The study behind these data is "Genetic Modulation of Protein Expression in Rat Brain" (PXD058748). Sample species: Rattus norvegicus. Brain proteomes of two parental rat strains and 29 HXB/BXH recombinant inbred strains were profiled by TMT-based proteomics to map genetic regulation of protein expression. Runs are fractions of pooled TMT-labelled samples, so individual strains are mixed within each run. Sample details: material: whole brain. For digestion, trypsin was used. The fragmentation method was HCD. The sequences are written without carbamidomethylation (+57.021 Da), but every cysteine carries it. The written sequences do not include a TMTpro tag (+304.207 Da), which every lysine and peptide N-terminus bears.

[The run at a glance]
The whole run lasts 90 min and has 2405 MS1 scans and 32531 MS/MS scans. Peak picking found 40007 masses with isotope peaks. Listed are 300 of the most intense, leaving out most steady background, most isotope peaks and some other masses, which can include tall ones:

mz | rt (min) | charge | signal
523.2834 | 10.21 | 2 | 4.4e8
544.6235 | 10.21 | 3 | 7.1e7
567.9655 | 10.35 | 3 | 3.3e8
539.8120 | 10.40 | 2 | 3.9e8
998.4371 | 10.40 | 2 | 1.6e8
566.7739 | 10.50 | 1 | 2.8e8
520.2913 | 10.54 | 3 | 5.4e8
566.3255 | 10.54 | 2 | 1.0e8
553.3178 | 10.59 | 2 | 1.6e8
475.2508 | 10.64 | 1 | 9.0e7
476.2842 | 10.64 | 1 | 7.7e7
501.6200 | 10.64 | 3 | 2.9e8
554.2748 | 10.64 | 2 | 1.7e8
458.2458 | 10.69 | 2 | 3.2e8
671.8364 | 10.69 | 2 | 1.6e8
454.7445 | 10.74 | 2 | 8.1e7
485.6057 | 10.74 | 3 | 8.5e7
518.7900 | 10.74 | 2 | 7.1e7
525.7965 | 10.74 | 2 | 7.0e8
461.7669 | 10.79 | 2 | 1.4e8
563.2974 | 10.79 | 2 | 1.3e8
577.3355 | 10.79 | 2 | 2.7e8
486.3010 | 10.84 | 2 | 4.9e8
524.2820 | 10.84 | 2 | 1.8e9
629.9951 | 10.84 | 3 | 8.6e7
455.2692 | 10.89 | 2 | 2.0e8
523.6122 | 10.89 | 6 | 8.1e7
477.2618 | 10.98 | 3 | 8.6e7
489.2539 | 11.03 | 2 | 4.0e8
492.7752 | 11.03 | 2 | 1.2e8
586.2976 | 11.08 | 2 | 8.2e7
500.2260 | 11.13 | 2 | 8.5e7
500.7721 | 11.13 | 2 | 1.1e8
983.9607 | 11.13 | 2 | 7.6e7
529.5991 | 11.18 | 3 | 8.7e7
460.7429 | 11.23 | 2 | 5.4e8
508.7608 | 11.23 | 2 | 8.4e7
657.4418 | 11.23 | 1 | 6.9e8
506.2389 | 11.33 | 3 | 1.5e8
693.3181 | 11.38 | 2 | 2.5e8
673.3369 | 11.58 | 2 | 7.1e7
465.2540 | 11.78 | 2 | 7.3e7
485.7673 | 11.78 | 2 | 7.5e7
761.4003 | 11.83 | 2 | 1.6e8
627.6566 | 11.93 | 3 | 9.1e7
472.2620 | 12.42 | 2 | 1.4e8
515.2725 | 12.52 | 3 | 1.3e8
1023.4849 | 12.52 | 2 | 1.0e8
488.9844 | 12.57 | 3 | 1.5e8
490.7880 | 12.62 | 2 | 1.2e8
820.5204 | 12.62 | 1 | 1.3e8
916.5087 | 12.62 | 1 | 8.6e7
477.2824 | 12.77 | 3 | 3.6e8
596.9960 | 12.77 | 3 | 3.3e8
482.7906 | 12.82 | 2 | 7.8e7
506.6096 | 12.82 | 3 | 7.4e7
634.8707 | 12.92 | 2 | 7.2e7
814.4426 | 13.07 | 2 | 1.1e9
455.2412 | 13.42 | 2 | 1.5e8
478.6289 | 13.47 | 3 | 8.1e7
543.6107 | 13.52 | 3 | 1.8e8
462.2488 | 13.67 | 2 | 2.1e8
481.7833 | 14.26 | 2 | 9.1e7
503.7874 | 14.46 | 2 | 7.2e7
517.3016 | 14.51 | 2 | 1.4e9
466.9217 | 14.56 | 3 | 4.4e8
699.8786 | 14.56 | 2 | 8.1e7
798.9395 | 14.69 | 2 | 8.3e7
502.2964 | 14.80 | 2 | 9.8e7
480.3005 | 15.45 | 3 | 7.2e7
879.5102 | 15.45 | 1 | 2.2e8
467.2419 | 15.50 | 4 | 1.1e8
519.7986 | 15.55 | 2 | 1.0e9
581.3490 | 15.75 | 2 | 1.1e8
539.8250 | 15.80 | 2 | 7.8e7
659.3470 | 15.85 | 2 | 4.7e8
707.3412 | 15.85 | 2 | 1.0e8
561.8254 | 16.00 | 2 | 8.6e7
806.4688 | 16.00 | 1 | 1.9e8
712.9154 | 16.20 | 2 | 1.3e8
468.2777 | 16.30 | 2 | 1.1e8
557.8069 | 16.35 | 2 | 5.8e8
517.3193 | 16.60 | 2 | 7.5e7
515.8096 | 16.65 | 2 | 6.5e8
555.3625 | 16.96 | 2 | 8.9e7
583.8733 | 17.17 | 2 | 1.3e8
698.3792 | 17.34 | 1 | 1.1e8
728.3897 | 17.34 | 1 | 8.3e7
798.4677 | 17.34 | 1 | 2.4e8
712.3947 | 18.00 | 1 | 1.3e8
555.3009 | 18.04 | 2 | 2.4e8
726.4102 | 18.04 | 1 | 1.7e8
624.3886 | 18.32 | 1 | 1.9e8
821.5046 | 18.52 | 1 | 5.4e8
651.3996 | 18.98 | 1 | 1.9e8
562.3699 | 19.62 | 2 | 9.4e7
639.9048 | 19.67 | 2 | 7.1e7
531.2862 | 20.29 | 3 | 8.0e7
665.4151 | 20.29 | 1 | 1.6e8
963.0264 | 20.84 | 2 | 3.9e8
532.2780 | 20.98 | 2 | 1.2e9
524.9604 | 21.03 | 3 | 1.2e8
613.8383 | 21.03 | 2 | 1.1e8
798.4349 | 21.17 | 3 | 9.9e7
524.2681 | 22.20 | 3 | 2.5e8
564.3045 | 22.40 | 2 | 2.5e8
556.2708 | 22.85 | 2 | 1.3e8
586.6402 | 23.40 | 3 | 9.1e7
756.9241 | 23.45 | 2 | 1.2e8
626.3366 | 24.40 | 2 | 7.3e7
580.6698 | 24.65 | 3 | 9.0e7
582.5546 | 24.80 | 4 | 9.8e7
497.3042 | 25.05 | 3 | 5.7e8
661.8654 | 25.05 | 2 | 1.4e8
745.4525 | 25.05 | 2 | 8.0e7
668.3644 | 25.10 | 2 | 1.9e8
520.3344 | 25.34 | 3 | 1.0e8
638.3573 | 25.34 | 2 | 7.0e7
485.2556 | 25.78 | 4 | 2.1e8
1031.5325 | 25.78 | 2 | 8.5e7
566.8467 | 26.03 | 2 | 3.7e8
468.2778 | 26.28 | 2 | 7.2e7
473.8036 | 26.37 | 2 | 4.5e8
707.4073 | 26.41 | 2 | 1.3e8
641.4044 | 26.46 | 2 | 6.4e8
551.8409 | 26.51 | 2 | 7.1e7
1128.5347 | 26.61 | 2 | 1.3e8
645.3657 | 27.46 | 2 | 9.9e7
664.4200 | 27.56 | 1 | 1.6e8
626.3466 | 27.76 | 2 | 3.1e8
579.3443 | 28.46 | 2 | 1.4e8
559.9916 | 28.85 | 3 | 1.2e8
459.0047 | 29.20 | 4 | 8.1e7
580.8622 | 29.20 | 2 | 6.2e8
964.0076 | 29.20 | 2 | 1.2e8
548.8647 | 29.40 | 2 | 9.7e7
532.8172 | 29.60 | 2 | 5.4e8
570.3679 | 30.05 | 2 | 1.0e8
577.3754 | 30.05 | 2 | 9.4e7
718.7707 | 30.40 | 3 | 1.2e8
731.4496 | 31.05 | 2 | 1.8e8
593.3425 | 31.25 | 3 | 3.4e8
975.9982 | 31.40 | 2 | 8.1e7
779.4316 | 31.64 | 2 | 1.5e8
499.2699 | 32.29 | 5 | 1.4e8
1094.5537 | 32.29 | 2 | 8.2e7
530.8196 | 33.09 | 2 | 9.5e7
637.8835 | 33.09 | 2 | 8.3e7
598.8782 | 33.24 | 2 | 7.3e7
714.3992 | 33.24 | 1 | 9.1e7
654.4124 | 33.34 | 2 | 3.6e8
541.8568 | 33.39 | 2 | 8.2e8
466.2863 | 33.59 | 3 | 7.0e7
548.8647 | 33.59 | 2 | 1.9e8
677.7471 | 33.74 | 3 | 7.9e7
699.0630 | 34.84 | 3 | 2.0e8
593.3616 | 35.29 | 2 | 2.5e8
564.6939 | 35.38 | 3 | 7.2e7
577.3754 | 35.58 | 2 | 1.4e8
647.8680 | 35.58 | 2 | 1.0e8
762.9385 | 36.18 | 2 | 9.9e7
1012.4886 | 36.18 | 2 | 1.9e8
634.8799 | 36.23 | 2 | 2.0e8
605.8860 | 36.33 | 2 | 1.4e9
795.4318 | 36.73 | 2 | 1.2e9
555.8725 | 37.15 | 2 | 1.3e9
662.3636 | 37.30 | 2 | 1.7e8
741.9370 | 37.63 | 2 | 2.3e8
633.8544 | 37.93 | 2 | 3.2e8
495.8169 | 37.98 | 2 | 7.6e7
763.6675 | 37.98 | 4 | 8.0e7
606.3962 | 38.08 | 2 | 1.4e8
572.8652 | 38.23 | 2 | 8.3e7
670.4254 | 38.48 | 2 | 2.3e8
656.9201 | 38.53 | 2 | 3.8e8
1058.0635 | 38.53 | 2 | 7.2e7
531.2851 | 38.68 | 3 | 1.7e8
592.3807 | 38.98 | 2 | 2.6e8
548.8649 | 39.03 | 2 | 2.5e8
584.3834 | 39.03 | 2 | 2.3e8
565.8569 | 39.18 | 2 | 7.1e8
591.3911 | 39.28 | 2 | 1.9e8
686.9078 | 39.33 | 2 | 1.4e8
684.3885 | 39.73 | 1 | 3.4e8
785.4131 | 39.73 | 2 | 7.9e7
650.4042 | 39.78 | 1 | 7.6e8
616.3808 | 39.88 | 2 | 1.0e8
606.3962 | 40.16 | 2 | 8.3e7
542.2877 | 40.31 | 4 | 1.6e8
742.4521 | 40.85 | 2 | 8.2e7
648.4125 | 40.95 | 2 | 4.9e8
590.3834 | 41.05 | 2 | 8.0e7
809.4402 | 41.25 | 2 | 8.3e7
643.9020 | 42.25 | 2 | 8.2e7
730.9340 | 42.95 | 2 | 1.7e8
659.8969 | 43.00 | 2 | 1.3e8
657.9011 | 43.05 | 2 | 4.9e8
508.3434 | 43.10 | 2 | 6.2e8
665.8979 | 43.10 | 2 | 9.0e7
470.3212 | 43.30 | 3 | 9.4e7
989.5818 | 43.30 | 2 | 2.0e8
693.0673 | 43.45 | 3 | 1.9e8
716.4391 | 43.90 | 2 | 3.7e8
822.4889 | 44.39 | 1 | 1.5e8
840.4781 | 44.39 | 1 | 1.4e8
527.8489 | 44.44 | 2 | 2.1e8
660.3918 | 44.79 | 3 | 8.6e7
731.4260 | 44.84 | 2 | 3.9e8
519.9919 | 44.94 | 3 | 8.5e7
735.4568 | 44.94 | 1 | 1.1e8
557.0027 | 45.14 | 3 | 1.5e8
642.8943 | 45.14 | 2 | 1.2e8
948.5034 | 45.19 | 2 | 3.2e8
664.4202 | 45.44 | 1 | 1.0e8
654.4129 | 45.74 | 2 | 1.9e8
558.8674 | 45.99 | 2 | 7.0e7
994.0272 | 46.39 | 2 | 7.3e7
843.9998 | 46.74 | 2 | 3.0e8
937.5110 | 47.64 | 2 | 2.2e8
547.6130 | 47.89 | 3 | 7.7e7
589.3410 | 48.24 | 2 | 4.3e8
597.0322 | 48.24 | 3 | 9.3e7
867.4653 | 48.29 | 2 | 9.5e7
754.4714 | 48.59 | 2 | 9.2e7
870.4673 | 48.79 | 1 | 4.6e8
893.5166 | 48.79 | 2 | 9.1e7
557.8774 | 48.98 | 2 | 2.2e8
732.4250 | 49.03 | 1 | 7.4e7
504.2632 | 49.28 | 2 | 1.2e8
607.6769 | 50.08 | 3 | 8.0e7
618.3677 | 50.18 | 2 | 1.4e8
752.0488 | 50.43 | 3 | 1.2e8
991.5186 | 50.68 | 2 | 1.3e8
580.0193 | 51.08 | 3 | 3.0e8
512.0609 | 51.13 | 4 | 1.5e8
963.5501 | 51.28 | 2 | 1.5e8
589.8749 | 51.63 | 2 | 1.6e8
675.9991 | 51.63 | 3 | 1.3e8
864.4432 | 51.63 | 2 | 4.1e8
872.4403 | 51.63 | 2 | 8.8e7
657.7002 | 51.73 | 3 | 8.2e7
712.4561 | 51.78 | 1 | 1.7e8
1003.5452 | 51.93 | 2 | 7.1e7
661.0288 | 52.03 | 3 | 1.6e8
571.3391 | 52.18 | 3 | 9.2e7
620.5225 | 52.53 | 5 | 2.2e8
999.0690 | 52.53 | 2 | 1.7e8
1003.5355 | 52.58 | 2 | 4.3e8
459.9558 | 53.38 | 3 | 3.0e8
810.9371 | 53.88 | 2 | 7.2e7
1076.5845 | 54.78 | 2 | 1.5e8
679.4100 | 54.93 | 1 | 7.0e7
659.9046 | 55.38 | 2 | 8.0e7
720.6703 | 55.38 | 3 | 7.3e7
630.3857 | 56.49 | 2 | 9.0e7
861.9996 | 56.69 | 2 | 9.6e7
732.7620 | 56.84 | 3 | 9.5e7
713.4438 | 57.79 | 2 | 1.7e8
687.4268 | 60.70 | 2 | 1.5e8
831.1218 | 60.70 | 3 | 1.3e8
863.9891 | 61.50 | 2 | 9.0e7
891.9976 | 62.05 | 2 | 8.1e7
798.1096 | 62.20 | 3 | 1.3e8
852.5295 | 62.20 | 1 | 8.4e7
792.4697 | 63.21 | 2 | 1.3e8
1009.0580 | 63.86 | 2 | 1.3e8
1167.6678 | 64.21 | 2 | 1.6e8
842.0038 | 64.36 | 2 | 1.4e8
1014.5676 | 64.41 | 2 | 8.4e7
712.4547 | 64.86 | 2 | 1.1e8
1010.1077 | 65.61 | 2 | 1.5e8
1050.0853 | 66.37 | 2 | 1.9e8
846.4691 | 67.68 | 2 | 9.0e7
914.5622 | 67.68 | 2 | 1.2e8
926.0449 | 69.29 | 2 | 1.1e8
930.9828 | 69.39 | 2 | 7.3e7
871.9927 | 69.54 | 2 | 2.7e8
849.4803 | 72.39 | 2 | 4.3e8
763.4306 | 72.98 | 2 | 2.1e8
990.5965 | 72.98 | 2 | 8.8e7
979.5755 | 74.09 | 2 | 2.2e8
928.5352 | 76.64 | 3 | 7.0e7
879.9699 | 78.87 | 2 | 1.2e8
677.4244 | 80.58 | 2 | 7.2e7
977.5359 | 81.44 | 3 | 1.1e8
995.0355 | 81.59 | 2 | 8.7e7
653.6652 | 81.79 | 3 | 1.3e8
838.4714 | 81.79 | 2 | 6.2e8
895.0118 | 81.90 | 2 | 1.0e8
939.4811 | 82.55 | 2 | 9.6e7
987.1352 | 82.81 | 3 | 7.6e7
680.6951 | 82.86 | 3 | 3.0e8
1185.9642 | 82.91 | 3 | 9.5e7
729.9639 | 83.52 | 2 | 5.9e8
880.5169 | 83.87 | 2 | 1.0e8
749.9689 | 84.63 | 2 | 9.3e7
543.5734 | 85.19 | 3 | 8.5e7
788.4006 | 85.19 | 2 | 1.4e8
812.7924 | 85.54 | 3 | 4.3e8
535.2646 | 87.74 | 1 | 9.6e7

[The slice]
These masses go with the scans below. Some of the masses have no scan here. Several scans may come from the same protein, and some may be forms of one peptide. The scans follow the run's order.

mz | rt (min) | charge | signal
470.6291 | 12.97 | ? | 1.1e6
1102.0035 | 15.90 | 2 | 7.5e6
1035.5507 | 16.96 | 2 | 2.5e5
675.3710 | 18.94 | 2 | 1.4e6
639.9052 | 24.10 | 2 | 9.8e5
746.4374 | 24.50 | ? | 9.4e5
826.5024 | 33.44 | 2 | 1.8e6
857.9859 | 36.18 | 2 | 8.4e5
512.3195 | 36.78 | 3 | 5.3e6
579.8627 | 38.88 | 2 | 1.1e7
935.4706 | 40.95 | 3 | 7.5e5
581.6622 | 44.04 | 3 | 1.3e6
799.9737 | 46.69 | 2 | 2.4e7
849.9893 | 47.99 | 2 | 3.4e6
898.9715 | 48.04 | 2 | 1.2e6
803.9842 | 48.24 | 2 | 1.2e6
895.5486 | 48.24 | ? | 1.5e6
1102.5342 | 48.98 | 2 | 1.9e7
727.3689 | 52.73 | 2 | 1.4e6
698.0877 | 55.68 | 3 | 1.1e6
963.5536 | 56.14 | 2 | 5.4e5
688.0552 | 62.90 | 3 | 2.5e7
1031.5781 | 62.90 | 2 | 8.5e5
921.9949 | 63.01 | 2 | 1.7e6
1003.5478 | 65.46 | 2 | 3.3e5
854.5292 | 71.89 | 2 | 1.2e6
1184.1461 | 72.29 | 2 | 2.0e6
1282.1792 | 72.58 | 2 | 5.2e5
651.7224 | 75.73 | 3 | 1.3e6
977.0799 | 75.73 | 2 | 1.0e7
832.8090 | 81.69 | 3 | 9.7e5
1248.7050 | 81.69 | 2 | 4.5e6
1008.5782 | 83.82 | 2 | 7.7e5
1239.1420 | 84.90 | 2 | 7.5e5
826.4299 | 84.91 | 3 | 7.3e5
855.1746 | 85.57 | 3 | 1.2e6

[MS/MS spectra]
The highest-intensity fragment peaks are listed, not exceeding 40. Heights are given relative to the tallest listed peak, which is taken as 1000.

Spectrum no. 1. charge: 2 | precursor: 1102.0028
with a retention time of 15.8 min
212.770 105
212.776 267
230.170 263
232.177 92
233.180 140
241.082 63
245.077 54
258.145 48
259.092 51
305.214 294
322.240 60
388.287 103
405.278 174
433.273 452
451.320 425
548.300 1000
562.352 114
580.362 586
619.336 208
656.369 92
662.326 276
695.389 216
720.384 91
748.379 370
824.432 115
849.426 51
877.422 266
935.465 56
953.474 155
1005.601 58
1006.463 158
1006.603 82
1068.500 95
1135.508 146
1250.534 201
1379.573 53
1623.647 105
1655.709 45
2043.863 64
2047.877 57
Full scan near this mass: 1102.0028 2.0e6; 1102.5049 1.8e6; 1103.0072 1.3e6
Possible peptides: {"QDAEEEEDEEDEK": "confident, 99%"}
Source protein: Nuclear migration protein nudC (Nudc, Q63525)
Matched peaks:
b2	548.300
y2	580.362
b1	433.273
y1	451.320
b4	748.379
intact tag	305.214
b5	877.422
y3	695.389
b3	619.336
b8	1250.534
a1	405.278
b6	1006.463
y5	953.474
b7	1135.508
y4	824.432
y2-H2O	562.352
b11	1623.647
y6	1068.500
a4	720.384
internal EE-H2O	241.082
y5-H2O	935.465
internal ED	245.077
b9	1379.573
internal EE	259.092
a5	849.426
y11	1655.709

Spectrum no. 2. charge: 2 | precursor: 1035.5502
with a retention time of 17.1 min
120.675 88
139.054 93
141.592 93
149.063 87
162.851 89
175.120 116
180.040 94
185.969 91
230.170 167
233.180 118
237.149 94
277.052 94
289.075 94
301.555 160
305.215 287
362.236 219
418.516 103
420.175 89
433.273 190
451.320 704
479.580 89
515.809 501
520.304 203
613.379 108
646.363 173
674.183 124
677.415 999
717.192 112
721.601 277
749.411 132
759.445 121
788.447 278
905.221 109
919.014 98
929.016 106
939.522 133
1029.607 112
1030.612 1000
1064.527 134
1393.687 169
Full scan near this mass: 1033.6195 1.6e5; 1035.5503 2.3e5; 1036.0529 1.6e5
Possible peptides: {"GASTQNSNTVEPEK": "confident, 99%"}
Source protein: protein-tyrosine-phosphatase (Ptprt, A0ABK0M3K7)
Matched peaks:
y3	677.415
y1	451.320
intact tag	305.215
y4-H2O	788.447
b1	362.236
b3	520.304
b2	433.273
b11	1393.687
b8	1064.527
b5	749.411

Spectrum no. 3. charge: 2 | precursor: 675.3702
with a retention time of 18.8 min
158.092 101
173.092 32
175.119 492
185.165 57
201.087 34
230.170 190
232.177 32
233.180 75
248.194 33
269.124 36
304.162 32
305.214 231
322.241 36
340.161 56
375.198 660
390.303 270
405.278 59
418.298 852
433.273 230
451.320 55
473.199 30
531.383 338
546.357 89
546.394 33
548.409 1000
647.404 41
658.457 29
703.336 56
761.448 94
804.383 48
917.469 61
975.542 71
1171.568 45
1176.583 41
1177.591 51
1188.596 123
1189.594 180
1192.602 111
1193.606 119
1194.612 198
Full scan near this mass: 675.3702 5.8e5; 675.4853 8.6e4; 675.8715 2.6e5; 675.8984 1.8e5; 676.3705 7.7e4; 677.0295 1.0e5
Possible peptides: {"QLTGGVDAER": "confident, 99%"}
Source protein: Eukaryotic translation initiation factor 4 gamma, 3 (Eif4g3, A0A8I6A378)
Matched peaks:
y3	375.198
y1	175.119
intact tag	305.214
b1	433.273
y1-NH3	158.092
b5	761.448
b2	546.357
b7	975.542
y9	917.469
a1	405.278
y7	703.336
y8	804.383
b3	647.404
y2	304.162
y4-NH3	473.199

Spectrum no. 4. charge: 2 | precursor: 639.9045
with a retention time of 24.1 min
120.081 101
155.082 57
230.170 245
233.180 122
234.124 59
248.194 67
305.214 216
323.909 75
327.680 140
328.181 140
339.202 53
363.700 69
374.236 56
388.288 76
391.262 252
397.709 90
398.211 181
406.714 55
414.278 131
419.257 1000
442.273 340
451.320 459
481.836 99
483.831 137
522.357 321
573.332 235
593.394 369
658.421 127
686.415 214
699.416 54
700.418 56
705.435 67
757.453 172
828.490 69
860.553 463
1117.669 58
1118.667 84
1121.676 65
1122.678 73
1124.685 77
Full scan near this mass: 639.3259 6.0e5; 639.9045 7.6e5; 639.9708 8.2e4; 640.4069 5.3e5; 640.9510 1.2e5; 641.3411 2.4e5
Possible peptides: {"NPGIAAK": "confident, 98%"}
Source protein: Paralemmin A kinase anchor protein (Pakap, A0A8I6A5A3)
Matched peaks:
b1	419.257
y6	860.553
y1	451.320
y3	593.394
y2	522.357
a1	391.262
b3	573.332
intact tag	305.214
b4	686.415
b5	757.453
a4	658.421
b6	828.490
internal PG	155.082
internal PGIA	339.202

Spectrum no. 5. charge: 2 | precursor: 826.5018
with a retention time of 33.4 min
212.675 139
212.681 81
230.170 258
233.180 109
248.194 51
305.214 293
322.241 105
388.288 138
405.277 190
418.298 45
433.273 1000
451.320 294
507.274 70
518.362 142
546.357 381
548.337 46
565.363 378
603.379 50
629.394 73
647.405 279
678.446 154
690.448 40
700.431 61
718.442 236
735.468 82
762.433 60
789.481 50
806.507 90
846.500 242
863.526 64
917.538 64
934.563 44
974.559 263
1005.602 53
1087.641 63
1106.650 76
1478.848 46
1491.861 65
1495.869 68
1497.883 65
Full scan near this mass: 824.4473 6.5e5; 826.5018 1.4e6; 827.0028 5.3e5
Possible peptides: {"QITAQQINK": "confident, 99%"}
Source protein: Regulator of nonsense transcripts 1 (Upf1, A0A0U1RS25)
Matched peaks:
b1	433.273
b2	546.357
y2	565.363
y1	451.320
intact tag	305.214
b3	647.405
b6	974.559
b5	846.500
b4	718.442
a1	405.277
y3	678.446
a2	518.362
y4	806.507
y7	1106.650
b3-H2O	629.394
y5-NH3	917.538
b7	1087.641
b4-H2O	700.431
y6	1005.602
y4-NH3	789.481
y2-NH3	548.337
y5	934.563
a4	690.448

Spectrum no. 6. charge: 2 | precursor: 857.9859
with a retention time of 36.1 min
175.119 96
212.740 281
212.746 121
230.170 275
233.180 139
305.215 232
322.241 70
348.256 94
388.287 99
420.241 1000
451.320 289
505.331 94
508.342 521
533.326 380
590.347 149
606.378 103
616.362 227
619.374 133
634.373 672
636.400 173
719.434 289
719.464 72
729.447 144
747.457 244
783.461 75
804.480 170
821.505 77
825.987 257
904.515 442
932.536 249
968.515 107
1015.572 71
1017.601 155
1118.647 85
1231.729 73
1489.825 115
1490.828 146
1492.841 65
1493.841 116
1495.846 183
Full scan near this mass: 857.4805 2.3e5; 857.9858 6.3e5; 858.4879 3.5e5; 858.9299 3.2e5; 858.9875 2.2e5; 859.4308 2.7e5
Possible peptides: {"DLTIGQM[Oxidation]QGK": "confident, 99%"}
Source protein: Protein phosphatase methylesterase 1 (Ppme1, Q4FZT2)
Matched peaks:
b1	420.241
b3	634.373
y2	508.342
y6-CH4SO	904.515
b2	533.326
y4-CH4SO	719.434
y1	451.320
precursor-CH4SO++	825.987
b6	932.536
b4	747.457
intact tag	305.215
b3-H2O	616.362
y3	636.400
b5	804.480
y7-CH4SO	1017.601
b4-H2O	729.447
y3-NH3	619.374
y6	968.515
a3	606.378
a2	505.331
y8-CH4SO	1118.647
y9-CH4SO	1231.729
a4	719.464
b7-CH4SO	1015.572

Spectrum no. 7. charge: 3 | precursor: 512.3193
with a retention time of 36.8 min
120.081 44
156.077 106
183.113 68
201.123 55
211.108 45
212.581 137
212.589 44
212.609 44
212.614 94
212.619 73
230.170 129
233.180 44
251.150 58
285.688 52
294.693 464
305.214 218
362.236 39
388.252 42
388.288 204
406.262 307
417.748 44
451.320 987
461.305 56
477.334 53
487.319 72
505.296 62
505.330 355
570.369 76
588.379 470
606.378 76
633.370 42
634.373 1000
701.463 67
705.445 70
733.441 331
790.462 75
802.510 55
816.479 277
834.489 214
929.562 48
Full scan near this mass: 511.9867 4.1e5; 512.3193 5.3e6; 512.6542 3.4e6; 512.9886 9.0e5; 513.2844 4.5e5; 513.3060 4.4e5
Possible peptides: {"TVEVTLHK": "confident, 99%"}
Source protein: Glutamate receptor-interacting protein 1 (Grip1, P97879)
Matched peaks:
b3	634.373
y1	451.320
y2	588.379
y2++	294.693
b2	505.330
b4	733.441
b1	406.262
b5-H2O	816.479
intact tag	305.214
b5	834.489
y2-H2O	570.369
a3	606.378
b2-H2O	487.319
a4	705.445
internal VT-H2O	183.113
y3	701.463
internal LH	251.150
internal VT	201.123
y4	802.510
a2	477.334
b6-H2O	929.562

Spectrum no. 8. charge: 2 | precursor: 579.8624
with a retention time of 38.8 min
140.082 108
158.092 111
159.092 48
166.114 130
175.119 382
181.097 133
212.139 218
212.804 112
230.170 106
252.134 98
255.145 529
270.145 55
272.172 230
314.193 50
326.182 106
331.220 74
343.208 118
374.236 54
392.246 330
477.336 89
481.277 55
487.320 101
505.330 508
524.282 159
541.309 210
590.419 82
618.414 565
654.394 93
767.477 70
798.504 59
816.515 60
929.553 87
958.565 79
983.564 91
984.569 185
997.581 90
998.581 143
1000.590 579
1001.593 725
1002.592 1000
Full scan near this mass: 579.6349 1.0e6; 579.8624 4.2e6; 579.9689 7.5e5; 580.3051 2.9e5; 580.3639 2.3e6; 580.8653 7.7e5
Possible peptides: {"SILPTAPR": "confident, 99%"}
Source protein: Eukaryotic translation initiation factor 4B (Eif4b, Q5RKG9)
Matched peaks:
b3	618.414
y2-NH3	255.145
b2	505.330
y1	175.119
b1	392.246
y2	272.172
y5	541.309
y5-NH3	524.282
y3	343.208
y1-NH3	158.092
y3-NH3	326.182
b2-H2O	487.320
internal PTA-H2O	252.134
y6	654.394
a2	477.336
a3	590.419
y7	767.477
b5	816.515
b5-H2O	798.504
internal PTA	270.145

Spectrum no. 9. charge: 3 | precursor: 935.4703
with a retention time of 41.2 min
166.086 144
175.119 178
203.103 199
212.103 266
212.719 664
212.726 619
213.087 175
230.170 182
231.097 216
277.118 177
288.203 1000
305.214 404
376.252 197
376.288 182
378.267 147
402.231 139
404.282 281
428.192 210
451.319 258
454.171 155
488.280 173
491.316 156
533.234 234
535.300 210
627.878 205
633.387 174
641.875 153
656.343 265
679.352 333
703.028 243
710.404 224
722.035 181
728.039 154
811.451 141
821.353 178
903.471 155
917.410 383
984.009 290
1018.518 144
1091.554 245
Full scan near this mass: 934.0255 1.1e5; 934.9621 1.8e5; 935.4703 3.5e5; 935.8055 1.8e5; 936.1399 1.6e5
Possible peptides: {"VSSPGSRPPIHTTTEDSAGVQTEF": "probable, 90%"}
Source protein: Protein Niban 2 (Niban2, B4F7E8)
Matched peaks:
intact tag	305.214
b16++	984.009
b1	404.282
b19++	1091.554
b11++	710.404
a1	376.288
y2-H2O	277.118
b7++	488.280
b2	491.316
b10++	641.875
b17-H2O++	1018.518
y1	166.086
b13++	811.451

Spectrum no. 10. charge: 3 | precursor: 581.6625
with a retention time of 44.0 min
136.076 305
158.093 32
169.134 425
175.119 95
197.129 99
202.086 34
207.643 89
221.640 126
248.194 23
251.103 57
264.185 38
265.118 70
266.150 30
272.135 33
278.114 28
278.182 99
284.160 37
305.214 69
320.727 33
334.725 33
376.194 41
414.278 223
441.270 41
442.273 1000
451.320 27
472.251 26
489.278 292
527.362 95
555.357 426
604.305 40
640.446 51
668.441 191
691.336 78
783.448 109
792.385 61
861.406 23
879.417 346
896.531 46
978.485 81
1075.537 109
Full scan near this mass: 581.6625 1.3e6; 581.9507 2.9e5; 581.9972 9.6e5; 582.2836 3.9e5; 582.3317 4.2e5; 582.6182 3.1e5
Possible peptides: {"HLLPVSTSDLSNR": "confident, 99%"}
Source protein: Solute carrier family 35 member E1 (Slc35e1, P0C6B1)
Matched peaks:
b1	442.273
b2	555.357
internal PV-CO	169.134
y8	879.417
y4	489.278
a1	414.278
b3	668.441
b1++	221.640
y10	1075.537
internal PV	197.129
b2++	278.182
y1	175.119
a2	527.362
y9	978.485
y6	691.336
intact tag	305.214
y7	792.385
a3	640.446
y3	376.194
y5	604.305
internal PVS	284.160
b3++	334.725
y2-NH3	272.135
y1-NH3	158.093
internal PVS-H2O	266.150
y4-NH3	472.251
y8-H2O	861.406

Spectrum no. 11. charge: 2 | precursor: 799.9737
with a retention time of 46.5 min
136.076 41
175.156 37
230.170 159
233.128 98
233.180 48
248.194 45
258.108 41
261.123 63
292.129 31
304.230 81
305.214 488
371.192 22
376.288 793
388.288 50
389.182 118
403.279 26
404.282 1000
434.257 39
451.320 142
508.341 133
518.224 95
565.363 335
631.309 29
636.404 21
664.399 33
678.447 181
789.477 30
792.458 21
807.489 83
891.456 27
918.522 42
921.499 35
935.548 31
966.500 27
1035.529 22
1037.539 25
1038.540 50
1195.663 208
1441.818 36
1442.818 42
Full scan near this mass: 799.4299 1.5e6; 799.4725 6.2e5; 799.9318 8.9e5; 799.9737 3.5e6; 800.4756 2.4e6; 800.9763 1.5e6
Possible peptides: {"VPYQELGGK": "confident, 99%"}
Source protein: Synaptotagmin-2 (Syt2, P29101)
Matched peaks:
b1	404.282
a1	376.288
intact tag	305.214
y3	565.363
y8	1195.663
y4	678.447
y1	451.320
y2	508.341
internal PYQ	389.182
internal PY-CO	233.128
internal PYQE	518.224
y5	807.489
internal PY	261.123
y6-NH3	918.522
imm. Y	136.076
internal QE	258.108
b5	921.499
b3	664.399
internal YQ	292.129
y6	935.548
y5-H2O	789.477
internal PYQEL	631.309
internal QEL	371.192
a3	636.404
b4	792.458

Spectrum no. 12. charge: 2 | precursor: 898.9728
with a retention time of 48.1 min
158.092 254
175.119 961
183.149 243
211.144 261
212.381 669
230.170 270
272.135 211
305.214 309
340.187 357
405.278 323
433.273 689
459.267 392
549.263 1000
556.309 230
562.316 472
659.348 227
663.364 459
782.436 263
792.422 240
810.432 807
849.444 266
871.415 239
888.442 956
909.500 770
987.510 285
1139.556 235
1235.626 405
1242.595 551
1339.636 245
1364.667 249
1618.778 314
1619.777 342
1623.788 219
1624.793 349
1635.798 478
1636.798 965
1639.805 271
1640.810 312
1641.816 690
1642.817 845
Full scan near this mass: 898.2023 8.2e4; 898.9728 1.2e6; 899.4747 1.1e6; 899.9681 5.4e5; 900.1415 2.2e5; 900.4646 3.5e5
Possible peptides: {"QETFVPLESASER": "confident, 99%"}
Source protein: Calmodulin-binding transcription activator 1 (Camta1, A0A8I6G9L6)
Matched peaks:
y5	549.263
y1	175.119
y8	888.442
b4	810.432
b5	909.500
b1	433.273
b2	562.316
b3	663.364
y11	1235.626
internal PLE	340.187
a1	405.278
intact tag	305.214
y9	987.510
a4	782.436
internal PL	211.144
y1-NH3	158.092
y12	1364.667
internal PL-CO	183.149
b4-H2O	792.422
y8-NH3	871.415

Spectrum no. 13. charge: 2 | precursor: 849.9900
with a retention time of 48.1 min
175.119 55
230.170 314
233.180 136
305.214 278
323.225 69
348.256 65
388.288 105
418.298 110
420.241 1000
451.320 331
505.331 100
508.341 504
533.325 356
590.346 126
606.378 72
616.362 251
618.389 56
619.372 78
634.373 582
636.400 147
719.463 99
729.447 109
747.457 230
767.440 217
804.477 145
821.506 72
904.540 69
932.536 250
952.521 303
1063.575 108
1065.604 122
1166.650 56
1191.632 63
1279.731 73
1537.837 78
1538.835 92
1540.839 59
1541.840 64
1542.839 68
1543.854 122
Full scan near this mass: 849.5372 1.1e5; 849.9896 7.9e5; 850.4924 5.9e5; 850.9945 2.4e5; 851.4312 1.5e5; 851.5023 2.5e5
Compared with scan 6, this peptide measures about 15.99 Da lighter. Shared peaks include scan 6's b2, b3, b4, b5, b6, y1, y2 and y3. Shifted by that mass: that scan's y6 to 952.521.
Possible peptides: {"DLTIGQMQGK": "confident, 99%"}
Source protein: Protein phosphatase methylesterase 1 (Ppme1, Q4FZT2)
Matched peaks:
b1	420.241
b3	634.373
y2	508.341
b2	533.325
y1	451.320
y6	952.521
intact tag	305.214
b3-H2O	616.362
b6	932.536
b4	747.457
y4	767.440
y3	636.400
b5	804.477
y7	1065.604
b4-H2O	729.447
b7	1063.575
a2	505.331
a4	719.463
y3-NH3	619.372
y9	1279.731
a3	606.378
a6	904.540
b8	1191.632
y8	1166.650
y3-H2O	618.389

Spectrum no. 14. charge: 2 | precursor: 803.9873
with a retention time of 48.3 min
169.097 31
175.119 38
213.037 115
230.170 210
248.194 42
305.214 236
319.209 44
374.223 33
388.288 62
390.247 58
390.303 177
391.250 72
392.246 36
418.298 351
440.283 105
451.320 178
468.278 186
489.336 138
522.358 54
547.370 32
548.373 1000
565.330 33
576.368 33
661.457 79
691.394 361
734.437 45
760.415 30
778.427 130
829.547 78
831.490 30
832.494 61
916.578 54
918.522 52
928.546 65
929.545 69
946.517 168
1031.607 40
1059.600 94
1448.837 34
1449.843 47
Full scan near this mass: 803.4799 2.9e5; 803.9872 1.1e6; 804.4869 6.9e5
Possible peptides: {"LASDSPALPK": "confident, 99%"}
Source protein: 26S proteasome non-ATPase regulatory subunit 9 (Psmd9, Q9WTV5)
Matched peaks:
y2	548.373
b4	691.394
b1	418.298
intact tag	305.214
y1	451.320
a1	390.303
b7	946.517
b2	489.336
b5	778.427
b8	1059.600
y3	661.457
y5	829.547
y6	916.578
a7	918.522
y7	1031.607
b3	576.368
internal PA	169.097
b5-H2O	760.415

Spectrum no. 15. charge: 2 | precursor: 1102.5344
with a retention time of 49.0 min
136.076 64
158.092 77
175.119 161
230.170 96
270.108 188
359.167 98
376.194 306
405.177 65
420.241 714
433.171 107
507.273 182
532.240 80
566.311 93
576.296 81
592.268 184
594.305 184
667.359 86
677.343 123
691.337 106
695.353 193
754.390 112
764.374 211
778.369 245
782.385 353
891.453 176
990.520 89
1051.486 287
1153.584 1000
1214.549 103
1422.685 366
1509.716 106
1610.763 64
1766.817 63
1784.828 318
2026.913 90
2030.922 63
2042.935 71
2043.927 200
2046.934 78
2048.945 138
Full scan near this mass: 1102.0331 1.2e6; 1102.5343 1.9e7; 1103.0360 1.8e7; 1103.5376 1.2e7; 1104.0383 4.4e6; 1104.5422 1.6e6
Possible peptides: {"DSSTSPGDYVLSVSENSR": "confident, 99%"}
Source protein: Adapter molecule crk (Crk, Q63768)
Matched peaks:
y10	1153.584
b1	420.241
y13	1422.685
b5	782.385
y17	1784.828
y3	376.194
b8	1051.486
y7	778.369
b5-H2O	764.374
b4	695.353
internal PGD	270.108
y5	592.268
b3	594.305
b2	507.273
y8	891.453
y1	175.119
b4-H2O	677.343
a5	754.390
internal PGDY	433.171
y14	1509.716
y6	691.337
b9	1214.549
y3-NH3	359.167
a3	566.311
y9	990.520
a4	667.359
b3-H2O	576.296
internal PGDYV	532.240
y1-NH3	158.092
y15	1610.763
imm. Y	136.076
y17-H2O	1766.817

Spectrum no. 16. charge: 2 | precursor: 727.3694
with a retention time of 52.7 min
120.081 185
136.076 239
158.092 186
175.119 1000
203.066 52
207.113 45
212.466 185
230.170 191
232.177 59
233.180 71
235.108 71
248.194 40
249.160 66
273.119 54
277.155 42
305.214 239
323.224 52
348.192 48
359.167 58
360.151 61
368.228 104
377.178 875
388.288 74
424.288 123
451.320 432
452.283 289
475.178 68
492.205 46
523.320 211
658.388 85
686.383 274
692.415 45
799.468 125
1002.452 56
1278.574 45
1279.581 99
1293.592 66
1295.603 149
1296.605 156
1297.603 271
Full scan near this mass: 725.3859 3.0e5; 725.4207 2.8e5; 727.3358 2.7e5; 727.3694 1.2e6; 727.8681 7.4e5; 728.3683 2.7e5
Possible peptides: {"FAYLYDSDR": "confident, 99%"}
Source protein: Glutamate receptor 2 (Gria2, P19491)
Matched peaks:
y1	175.119
y3	377.178
b1	452.283
b3	686.383
imm. Y	136.076
intact tag	305.214
b2	523.320
y1-NH3	158.092
imm. F	120.081
b4	799.468
a1	424.288
a3	658.388
internal AY	235.108
y4-NH3	475.178
internal YL-CO	249.160
y3-NH3	360.151
y3-H2O	359.167
y8	1002.452
y2-NH3	273.119
internal DS	203.066
internal AYL	348.192
y4	492.205
internal AY-CO	207.113
internal YL	277.155

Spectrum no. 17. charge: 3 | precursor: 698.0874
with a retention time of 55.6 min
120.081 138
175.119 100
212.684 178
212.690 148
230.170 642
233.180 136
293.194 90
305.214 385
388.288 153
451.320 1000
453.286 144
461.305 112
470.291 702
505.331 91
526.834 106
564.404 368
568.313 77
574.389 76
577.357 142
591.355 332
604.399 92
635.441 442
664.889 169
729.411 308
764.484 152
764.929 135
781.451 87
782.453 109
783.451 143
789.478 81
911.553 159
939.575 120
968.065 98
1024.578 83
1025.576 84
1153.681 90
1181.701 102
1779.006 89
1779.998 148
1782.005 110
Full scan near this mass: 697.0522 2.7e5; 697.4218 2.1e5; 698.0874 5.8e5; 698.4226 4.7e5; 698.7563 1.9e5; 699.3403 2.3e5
Possible peptides: {"KSDLEFEALK": "confident, 99%"}
Source protein: WD repeat-containing protein 44 (Wdr44, Q9R037)
Matched peaks:
y1	451.320
b3++	470.291
y3	635.441
intact tag	305.214
y2	564.404
b5++	591.355
b7++	729.411
b6++	664.889
y5	911.553
y4	764.484
imm. F	120.081
b8++	764.929
b3	939.575
b4++	526.834
b5	1181.701
y7	1153.681

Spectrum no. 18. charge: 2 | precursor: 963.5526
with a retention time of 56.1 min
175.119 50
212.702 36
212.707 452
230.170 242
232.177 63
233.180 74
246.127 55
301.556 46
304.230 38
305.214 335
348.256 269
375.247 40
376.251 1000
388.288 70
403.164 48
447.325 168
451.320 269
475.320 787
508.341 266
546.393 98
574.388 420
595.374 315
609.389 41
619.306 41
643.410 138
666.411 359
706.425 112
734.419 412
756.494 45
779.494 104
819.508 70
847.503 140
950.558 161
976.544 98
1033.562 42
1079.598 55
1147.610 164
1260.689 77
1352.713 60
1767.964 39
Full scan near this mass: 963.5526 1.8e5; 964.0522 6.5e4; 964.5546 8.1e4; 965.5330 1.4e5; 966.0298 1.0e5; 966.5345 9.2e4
Possible peptides: {"AVVCIEGNIASGK": "confident, 99%"}
Source protein: Thymidine kinase 2, mitochondrial (Tk2, A6JXX0)
Matched peaks:
b1	376.251
b2	475.320
b3	574.388
b4	734.419
y4	666.411
intact tag	305.214
y3	595.374
a1	348.256
y1	451.320
y2	508.341
a2	447.325
b8	1147.610
y7	950.558
b5	847.503
a4	706.425
y5	779.494
a3	546.393
b6	976.544
b9	1260.689
a5	819.508
y10	1352.713
y8	1079.598
internal CIE	403.164
b7	1033.562

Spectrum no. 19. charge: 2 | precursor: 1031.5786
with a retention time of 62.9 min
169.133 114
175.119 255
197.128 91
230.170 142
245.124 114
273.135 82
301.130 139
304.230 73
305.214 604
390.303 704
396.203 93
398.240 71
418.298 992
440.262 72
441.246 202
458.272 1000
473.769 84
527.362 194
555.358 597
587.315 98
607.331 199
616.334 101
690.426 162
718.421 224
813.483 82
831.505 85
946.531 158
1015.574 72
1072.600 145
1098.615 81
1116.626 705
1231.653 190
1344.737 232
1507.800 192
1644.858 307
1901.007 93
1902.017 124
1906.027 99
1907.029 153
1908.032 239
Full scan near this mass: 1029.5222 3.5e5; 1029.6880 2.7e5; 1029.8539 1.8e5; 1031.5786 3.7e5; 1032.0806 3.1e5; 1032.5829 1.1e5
Possible peptides: {"IHYLDTTTLIEPVSR": "confident, 99%"}
Source protein: Adapter molecule crk (Crk, Q63768)
Matched peaks:
y4	458.272
b1	418.298
y10	1116.626
a1	390.303
intact tag	305.214
b2	555.358
y14	1644.858
y1	175.119
y12	1344.737
b3	718.421
y4-NH3	441.246
y11-H2O++	607.331
a2	527.362
y13	1507.800
y11	1231.653
a3	690.426
b5	946.531
internal HY	301.130
internal PV-CO	169.133
y2-NH3	245.124
y11++	616.334
y5	587.315
internal PV	197.128
b4	831.505
internal HY-CO	273.135
y7	813.483
y10-H2O	1098.615
y4-H2O	440.262
y9	1015.574
y7-H2O++	398.240

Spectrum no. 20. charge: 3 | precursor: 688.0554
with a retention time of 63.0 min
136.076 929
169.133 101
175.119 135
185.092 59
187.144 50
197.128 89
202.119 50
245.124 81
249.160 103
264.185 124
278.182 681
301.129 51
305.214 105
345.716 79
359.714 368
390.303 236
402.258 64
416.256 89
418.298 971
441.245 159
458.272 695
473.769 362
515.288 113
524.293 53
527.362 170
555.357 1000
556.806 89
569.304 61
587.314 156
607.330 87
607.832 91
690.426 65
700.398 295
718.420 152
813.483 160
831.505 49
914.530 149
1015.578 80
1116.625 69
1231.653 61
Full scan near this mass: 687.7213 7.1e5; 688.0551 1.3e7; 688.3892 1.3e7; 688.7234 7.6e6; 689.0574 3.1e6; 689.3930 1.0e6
The same neutral mass as scan 19, at another charge and at about the same time. The peaks in common include scan 19's b4, y1, y4, y5, y7, y9, y10 and y11.
Possible peptides: {"IHYLDTTTLIEPVSR": "confident, 99%"}
Source protein: Adapter molecule crk (Crk, Q63768)
Matched peaks:
b2	555.357
b1	418.298
imm. Y	136.076
y4	458.272
b2++	278.182
b3++	359.714
b5++	473.769
y6	700.398
a1	390.303
a2	527.362
y7	813.483
y4-NH3	441.245
y5	587.314
b3	718.420
y8	914.530
y1	175.119
b6-H2O++	515.288
intact tag	305.214
internal PV-CO	169.133
y11-H2O++ iso1	607.832
b4++	416.256
internal PV	197.128
y11-H2O++	607.330
y2-NH3	245.124
y9	1015.578
y10	1116.625
a3	690.426
y11	1231.653
y5-H2O	569.304
b6++	524.293
internal HY	301.129
b4	831.505

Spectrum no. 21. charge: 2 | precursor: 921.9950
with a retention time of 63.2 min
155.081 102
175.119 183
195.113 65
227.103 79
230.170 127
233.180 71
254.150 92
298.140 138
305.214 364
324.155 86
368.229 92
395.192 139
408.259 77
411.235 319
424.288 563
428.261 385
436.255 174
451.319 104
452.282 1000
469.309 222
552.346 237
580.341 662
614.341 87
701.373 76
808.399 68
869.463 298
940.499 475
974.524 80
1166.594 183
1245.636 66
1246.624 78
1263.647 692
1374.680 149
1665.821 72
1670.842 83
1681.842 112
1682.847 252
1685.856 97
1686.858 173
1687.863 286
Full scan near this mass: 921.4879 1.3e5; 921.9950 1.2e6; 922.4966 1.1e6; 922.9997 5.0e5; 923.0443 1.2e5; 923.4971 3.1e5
Possible peptides: {"FQPPEAPASWPGVR": "confident, 99%"}
Source protein: Neuroligin-2 (Nlgn2, Q62888)
Matched peaks:
b1	452.282
y12	1263.647
b2	580.341
a1	424.288
y9	940.499
y4	428.261
intact tag	305.214
y4-NH3	411.235
y8	869.463
a2	552.346
y1	175.119
y11	1166.594
y13-NH3	1374.680
internal PPEA	395.192
internal PEA	298.140
internal PG	155.081
internal PGV	254.150
y5	614.341
internal PPE	324.155
b6	974.524
internal PE	227.103
y12-NH3	1246.624
y6	701.373
y12-H2O	1245.636
internal PP	195.113

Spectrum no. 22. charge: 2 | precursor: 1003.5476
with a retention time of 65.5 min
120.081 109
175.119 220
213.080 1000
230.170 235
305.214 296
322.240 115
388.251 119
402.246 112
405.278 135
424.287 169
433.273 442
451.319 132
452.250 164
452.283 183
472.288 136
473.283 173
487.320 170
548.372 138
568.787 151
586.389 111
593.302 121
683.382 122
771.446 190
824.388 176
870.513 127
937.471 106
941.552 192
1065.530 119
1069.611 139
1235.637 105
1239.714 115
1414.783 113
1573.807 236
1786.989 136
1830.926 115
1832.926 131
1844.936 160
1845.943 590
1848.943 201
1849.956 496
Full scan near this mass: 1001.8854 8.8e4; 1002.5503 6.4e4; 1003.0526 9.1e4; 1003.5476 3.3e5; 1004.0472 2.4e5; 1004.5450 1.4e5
Possible peptides: {"QCSSGLQAVANIAGGIR": "probable, 90%"}
Source protein: 3-ketoacyl-CoA thiolase A, peroxisomal (Acaa1a, P21775) (or a close relative)
Matched peaks:
b1	433.273
intact tag	305.214
y16	1573.807
y1	175.119
y10	941.552
y8	771.446
b5	824.388
y5	473.283
y11	1069.611
a1	405.278
y9	870.513
y7-NH3	683.382
b2	593.302
b7	1065.530
y13	1239.714
y4	402.246
b6	937.471
b9	1235.637

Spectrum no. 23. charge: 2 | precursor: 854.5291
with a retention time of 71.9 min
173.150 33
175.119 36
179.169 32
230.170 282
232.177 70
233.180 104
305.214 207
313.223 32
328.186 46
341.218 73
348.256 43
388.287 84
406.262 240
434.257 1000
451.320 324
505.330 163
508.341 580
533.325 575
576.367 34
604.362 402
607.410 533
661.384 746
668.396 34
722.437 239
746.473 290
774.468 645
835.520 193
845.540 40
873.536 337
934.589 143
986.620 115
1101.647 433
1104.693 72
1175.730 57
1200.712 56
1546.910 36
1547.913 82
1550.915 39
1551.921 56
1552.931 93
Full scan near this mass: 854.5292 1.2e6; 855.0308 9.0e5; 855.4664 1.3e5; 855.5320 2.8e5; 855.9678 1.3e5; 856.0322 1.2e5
Possible peptides: {"EVAGIVLDVGK": "confident, 99%"}
Source protein: Crystallin zeta like 1 (Cryzl1, Q5XI39)
Matched peaks:
b1	434.257
b4	661.384
b5	774.468
y2	508.341
b2	533.325
y3	607.410
b8	1101.647
b3	604.362
b6	873.536
y1	451.320
a5	746.473
a1	406.262
y4	722.437
intact tag	305.214
y5	835.520
a2	505.330
y6	934.589
b7	986.620
internal VAGI	341.218
y8	1104.693
y9	1175.730
b9	1200.712
internal VLD	328.186
a6	845.540
a3	576.367

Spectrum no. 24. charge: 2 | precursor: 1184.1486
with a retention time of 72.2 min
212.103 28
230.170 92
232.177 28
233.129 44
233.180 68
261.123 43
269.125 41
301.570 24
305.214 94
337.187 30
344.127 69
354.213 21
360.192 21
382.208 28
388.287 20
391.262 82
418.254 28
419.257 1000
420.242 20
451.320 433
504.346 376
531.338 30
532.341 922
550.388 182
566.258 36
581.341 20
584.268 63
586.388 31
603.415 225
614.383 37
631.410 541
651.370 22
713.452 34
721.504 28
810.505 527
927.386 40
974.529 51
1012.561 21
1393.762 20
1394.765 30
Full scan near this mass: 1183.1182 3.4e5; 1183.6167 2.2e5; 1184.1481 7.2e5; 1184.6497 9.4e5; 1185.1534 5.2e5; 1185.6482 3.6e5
Possible peptides: {"NLVPMDPNGLSDPYVK": "confident, 99%"}
Source protein: Protein kinase C beta type (Prkcb, P68403)
Matched peaks:
b1	419.257
b2	532.341
b3	631.410
y4	810.505
y1	451.320
a2	504.346
a3	603.415
y2	550.388
intact tag	305.214
a1	391.262
internal PMD	344.127
internal PNGLSD	584.268
b6	974.529
internal PY-CO	233.129
internal PY	261.123
internal PNG	269.125
b3-NH3	614.383
y3	713.452
y10 iso1	1394.765
internal PN	212.103
internal PNGL	382.208
internal PYV	360.192
y6	1012.561
y10	1393.762

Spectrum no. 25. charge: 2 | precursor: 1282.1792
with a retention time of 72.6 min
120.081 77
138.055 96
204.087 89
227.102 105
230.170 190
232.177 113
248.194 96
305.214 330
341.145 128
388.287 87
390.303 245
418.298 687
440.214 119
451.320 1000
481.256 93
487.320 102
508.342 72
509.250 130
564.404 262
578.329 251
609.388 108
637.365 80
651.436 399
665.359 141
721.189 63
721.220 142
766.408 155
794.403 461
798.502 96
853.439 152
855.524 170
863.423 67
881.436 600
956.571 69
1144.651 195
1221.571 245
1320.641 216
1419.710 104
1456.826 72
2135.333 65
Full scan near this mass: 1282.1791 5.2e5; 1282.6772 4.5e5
Possible peptides: {"LCSESPENVVSTTGFSIK": "confident, 99%"}
Source protein: ADP-ribosylation factor like GTPase 15 (Arl15, A0ABK0LJG8)
Matched peaks:
y1	451.320
b1	418.298
b5	881.436
b4	794.403
y3	651.436
intact tag	305.214
y2	564.404
b2	578.329
b8	1221.571
a1	390.303
b9	1320.641
y8	1144.651
y5	855.524
a4	766.408
a5	853.439
b3	665.359
internal PEN	341.145
internal PENV	440.214
internal PE	227.102
b10	1419.710
y4	798.502
a3	637.365
imm. F	120.081
y11	1456.826
y6	956.571
b5-H2O	863.423

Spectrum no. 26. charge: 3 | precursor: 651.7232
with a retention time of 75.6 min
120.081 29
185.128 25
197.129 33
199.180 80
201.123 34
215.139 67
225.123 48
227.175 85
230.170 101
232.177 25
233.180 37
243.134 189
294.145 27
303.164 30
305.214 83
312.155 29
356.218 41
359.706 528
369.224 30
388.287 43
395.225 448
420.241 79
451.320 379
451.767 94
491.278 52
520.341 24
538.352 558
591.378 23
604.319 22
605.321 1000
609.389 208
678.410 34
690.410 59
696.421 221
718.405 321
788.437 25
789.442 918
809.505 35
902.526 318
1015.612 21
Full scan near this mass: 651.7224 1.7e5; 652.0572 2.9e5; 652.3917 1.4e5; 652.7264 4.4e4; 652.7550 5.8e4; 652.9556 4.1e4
Possible peptides: {"DANIALLELSASK": "confident, 99%"}
Source protein: ERC protein 2 (Erc2, Q8K3M6)
Matched peaks:
b3	605.321
b5	789.442
y2	538.352
y1	451.320
b4	718.405
b6	902.526
y4	696.421
y3	609.389
internal LE	243.134
internal LL	227.175
intact tag	305.214
internal LL-CO	199.180
b1	420.241
internal LE-CO	215.139
a4	690.410
b2	491.278
internal LE-H2O	225.123
internal LLE	356.218
y5	809.505
internal LS	201.123
y4-H2O	678.410
internal IA	185.128
y2-H2O	520.341
y3-H2O	591.378
b7	1015.612

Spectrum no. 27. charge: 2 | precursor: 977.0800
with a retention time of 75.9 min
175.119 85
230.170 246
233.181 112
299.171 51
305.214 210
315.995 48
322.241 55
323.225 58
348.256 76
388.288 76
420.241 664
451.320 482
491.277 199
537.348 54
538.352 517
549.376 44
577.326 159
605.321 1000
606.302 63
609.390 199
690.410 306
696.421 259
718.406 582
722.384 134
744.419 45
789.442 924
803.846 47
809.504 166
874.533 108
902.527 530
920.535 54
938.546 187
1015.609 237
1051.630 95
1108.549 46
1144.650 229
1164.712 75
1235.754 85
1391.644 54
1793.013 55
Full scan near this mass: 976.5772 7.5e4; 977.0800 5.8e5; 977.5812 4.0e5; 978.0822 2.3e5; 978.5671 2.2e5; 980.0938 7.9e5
Same neutral mass as scan 26, at another charge and at about the same time. Recurring here: that scan's b5, b6, b7, y1, y2, y3, y4 and y5.
Possible peptides: {"DANIALLELSASK": "confident, 99%"}
Source protein: ERC protein 2 (Erc2, Q8K3M6)
Matched peaks:
b3	605.321
b5	789.442
b1	420.241
b4	718.406
b6	902.527
y2	538.352
y1	451.320
a4	690.410
y4	696.421
b7	1015.609
b8	1144.650
intact tag	305.214
b2	491.277
y3	609.390
y6	938.546
y5	809.504
a3	577.326
a6	874.533
y7	1051.630
y9	1235.754
y8	1164.712
y6-H2O	920.535
internal ANI	299.171

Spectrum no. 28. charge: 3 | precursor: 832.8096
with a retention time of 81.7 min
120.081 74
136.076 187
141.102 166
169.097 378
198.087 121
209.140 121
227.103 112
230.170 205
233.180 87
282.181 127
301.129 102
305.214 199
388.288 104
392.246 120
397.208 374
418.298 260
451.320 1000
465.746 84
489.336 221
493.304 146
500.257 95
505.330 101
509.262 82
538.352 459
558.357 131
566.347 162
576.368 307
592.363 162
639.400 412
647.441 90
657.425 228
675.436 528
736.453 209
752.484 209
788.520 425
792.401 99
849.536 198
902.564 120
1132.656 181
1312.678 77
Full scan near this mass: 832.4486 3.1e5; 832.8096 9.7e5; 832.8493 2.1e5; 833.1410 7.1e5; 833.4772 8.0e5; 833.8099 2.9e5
Possible peptides: {"LASVLNTEPALDSELTSK": "confident, 99%"}
Source protein: Dipeptidyl peptidase 3 (Dpp3, O55096)
Matched peaks:
y1	451.320
b4	675.436
y2	538.352
b5	788.520
y3	639.400
internal PA	169.097
internal PALD	397.208
b3	576.368
b1	418.298
b4-H2O	657.425
b2	489.336
y4	752.484
intact tag	305.214
b8	1132.656
internal PA-CO	141.102
b3-H2O	558.357
internal PAL	282.181
b6	902.564
internal EP	227.103
a4	647.441

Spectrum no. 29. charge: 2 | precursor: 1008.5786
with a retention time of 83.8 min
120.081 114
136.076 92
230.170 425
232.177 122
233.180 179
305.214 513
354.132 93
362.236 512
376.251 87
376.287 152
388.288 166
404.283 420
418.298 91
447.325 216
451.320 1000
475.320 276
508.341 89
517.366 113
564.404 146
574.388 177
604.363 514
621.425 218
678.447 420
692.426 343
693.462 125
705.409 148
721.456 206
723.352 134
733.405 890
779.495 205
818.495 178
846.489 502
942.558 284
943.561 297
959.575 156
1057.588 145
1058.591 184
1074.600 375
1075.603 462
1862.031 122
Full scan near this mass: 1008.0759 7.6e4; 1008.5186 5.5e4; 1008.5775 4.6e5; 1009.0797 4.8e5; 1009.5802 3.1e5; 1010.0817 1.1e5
Possible peptides: {"GLEELIDYTGGLK": "confident, 99%"}
Source protein: Required for meiotic nuclear division 5 homolog A (Rmnd5a, A0ABK0M194)
Matched peaks:
y1	451.320
b4	733.405
b3	604.363
intact tag	305.214
b1	362.236
b5	846.489
b7 iso1	1075.603
y4	678.447
b7	1074.600
y6 iso1	943.561
y6	942.558
b2	475.320
y3	621.425
a2	447.325
y5	779.495
y7 iso1	1058.591
a5	818.495
b6	959.575
a4	705.409
y2	564.404
y7	1057.588
imm. Y	136.076

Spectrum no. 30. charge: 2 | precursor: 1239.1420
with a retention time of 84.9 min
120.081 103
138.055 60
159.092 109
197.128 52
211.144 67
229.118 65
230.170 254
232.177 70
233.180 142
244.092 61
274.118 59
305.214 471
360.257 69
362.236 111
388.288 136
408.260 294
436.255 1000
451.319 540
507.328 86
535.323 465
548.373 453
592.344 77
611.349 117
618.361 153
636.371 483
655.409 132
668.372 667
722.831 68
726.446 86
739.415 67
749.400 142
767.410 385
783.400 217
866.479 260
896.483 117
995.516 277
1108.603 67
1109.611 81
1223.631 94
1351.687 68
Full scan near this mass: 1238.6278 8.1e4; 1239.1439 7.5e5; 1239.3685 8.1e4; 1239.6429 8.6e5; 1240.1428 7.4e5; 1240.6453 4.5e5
Possible peptides: {"MVTMVEIDQMVIDGCK": "confident, 99%"}
Source protein: Spermine synthase (Sms, Q3MIE9)
Matched peaks:
b1	436.255
y3	668.372
y1	451.319
b3	636.371
intact tag	305.214
b2	535.323
b4	767.410
a1	408.260
b6	995.516
b5	866.479
y4	783.400
b3-H2O	618.361
b4-H2O	749.400
y2	611.349
y5	896.483
b8	1223.631
a2	507.328
b7 iso1	1109.611
b9	1351.687
b7	1108.603
a4	739.415
internal VE	229.118
internal DQ	244.092

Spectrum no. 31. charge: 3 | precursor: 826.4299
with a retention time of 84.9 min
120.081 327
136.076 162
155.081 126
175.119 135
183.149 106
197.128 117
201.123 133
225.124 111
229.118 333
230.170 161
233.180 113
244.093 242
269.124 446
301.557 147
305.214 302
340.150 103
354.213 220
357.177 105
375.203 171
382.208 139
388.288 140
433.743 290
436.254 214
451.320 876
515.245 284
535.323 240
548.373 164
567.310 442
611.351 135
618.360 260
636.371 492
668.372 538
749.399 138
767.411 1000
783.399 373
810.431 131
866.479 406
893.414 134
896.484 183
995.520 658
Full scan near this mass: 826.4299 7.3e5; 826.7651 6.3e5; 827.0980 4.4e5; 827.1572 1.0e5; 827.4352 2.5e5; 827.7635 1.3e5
Same neutral mass as scan 30, at another charge and at about the same time. The peaks in common include scan 30's b4, b5, b6, y1, y2, y3, y4 and y5.
Possible peptides: {"MVTMVEIDQMVIDGCK": "confident, 99%"}
Source protein: Spermine synthase (Sms, Q3MIE9)
Matched peaks:
b4	767.411
y1	451.320
b6	995.520
y3	668.372
b3	636.371
b5	866.479
y4	783.399
internal VE	229.118
intact tag	305.214
b3-H2O	618.360
internal DQ	244.093
b2	535.323
b1	436.254
y5	896.484
b4-H2O	749.399
y2	611.351
internal VT	201.123
internal IDQ	357.177

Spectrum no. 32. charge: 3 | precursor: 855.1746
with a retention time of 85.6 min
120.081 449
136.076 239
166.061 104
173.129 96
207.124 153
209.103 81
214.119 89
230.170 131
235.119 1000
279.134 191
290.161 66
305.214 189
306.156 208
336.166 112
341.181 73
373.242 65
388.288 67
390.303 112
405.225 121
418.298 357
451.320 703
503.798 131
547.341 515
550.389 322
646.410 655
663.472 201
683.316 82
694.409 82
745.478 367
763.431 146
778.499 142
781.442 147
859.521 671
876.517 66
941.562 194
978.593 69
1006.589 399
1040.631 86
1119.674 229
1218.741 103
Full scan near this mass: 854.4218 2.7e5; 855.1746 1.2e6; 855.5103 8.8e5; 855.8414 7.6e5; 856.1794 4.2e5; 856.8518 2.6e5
Possible peptides: {"IEVVNFLVPHAVYDIVK": "confident, 99%"}
Source protein: Erlin-2 (Erlin2, B5DEH2)
Matched peaks:
internal PH	235.119
y1	451.320
b5	859.521
b3	646.410
b2	547.341
imm. F	120.081
b6	1006.589
b4	745.478
b1	418.298
y2	550.389
imm. Y	136.076
b7	1119.674
internal PHA	306.156
y3	663.472
y5	941.562
intact tag	305.214
internal PH-CO	207.124
y4	778.499
internal VPHA	405.225
a1	390.303
b8	1218.741
internal VN	214.119
y6	1040.631
internal PHAVYD	683.316
internal HA	209.103
a6	978.593

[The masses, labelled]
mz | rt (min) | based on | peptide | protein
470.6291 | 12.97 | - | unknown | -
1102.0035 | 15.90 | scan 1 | QDAEEEEDEEDEK | Nudc
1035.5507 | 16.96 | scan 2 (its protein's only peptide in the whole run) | GASTQNSNTVEPEK | Ptprt (rests on one peptide)
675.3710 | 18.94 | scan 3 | QLTGGVDAER | Eif4g3
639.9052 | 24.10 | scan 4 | NPGIAAK | Pakap
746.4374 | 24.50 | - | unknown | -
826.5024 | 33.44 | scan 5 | QITAQQINK | Upf1
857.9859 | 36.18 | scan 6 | DLTIGQM[Oxidation]QGK | Ppme1
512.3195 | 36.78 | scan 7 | TVEVTLHK | Grip1
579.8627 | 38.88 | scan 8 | SILPTAPR | Eif4b
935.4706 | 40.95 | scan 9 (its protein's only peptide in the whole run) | VSSPGSRPPIHTTTEDSAGVQTEF | Niban2 (rests on one peptide)
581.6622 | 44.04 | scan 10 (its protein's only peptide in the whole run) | HLLPVSTSDLSNR | Slc35e1 (rests on one peptide)
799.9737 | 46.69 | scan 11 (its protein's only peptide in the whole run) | VPYQELGGK | Syt2 (rests on one peptide)
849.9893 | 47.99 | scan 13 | DLTIGQMQGK | Ppme1
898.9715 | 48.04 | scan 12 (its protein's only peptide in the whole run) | QETFVPLESASER | Camta1 (rests on one peptide)
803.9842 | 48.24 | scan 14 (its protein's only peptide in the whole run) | LASDSPALPK | Psmd9 (rests on one peptide)
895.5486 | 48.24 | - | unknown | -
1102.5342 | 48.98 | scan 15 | DSSTSPGDYVLSVSENSR | Crk
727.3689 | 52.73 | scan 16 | FAYLYDSDR | Gria2
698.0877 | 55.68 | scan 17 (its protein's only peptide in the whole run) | KSDLEFEALK | Wdr44 (rests on one peptide)
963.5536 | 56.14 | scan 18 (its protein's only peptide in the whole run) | AVVCIEGNIASGK | Tk2 (rests on one peptide)
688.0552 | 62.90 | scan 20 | IHYLDTTTLIEPVSR | Crk
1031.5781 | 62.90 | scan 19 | IHYLDTTTLIEPVSR | Crk
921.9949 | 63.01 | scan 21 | FQPPEAPASWPGVR | Nlgn2
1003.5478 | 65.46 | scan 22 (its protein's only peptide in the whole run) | QCSSGLQAVANIAGGIR | Acaa1a (or a close relative) (rests on one peptide)
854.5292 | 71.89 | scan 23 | EVAGIVLDVGK | Cryzl1
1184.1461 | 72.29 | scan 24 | NLVPMDPNGLSDPYVK | Prkcb
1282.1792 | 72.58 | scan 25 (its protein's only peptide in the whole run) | LCSESPENVVSTTGFSIK | Arl15 (rests on one peptide)
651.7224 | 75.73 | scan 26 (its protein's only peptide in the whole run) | DANIALLELSASK | Erc2 (rests on one peptide)
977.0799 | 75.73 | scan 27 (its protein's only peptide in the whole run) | DANIALLELSASK | Erc2 (rests on one peptide)
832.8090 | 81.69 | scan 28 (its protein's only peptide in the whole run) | LASVLNTEPALDSELTSK | Dpp3 (rests on one peptide)
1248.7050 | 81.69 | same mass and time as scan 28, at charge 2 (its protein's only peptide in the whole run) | LASVLNTEPALDSELTSK | Dpp3 (rests on one peptide)
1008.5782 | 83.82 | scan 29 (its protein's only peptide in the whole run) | GLEELIDYTGGLK | Rmnd5a (rests on one peptide)
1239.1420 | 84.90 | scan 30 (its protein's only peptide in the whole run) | MVTMVEIDQMVIDGCK | Sms (rests on one peptide)
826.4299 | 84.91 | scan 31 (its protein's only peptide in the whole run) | MVTMVEIDQMVIDGCK | Sms (rests on one peptide)
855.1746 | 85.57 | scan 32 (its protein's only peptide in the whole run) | IEVVNFLVPHAVYDIVK | Erlin2 (rests on one peptide)

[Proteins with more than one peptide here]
- Scans 15, 19 and 20: 2 peptides of Adapter molecule crk (Crk, Q63768). These scans cover residues 39-56 and 106-120 of its 304 residues.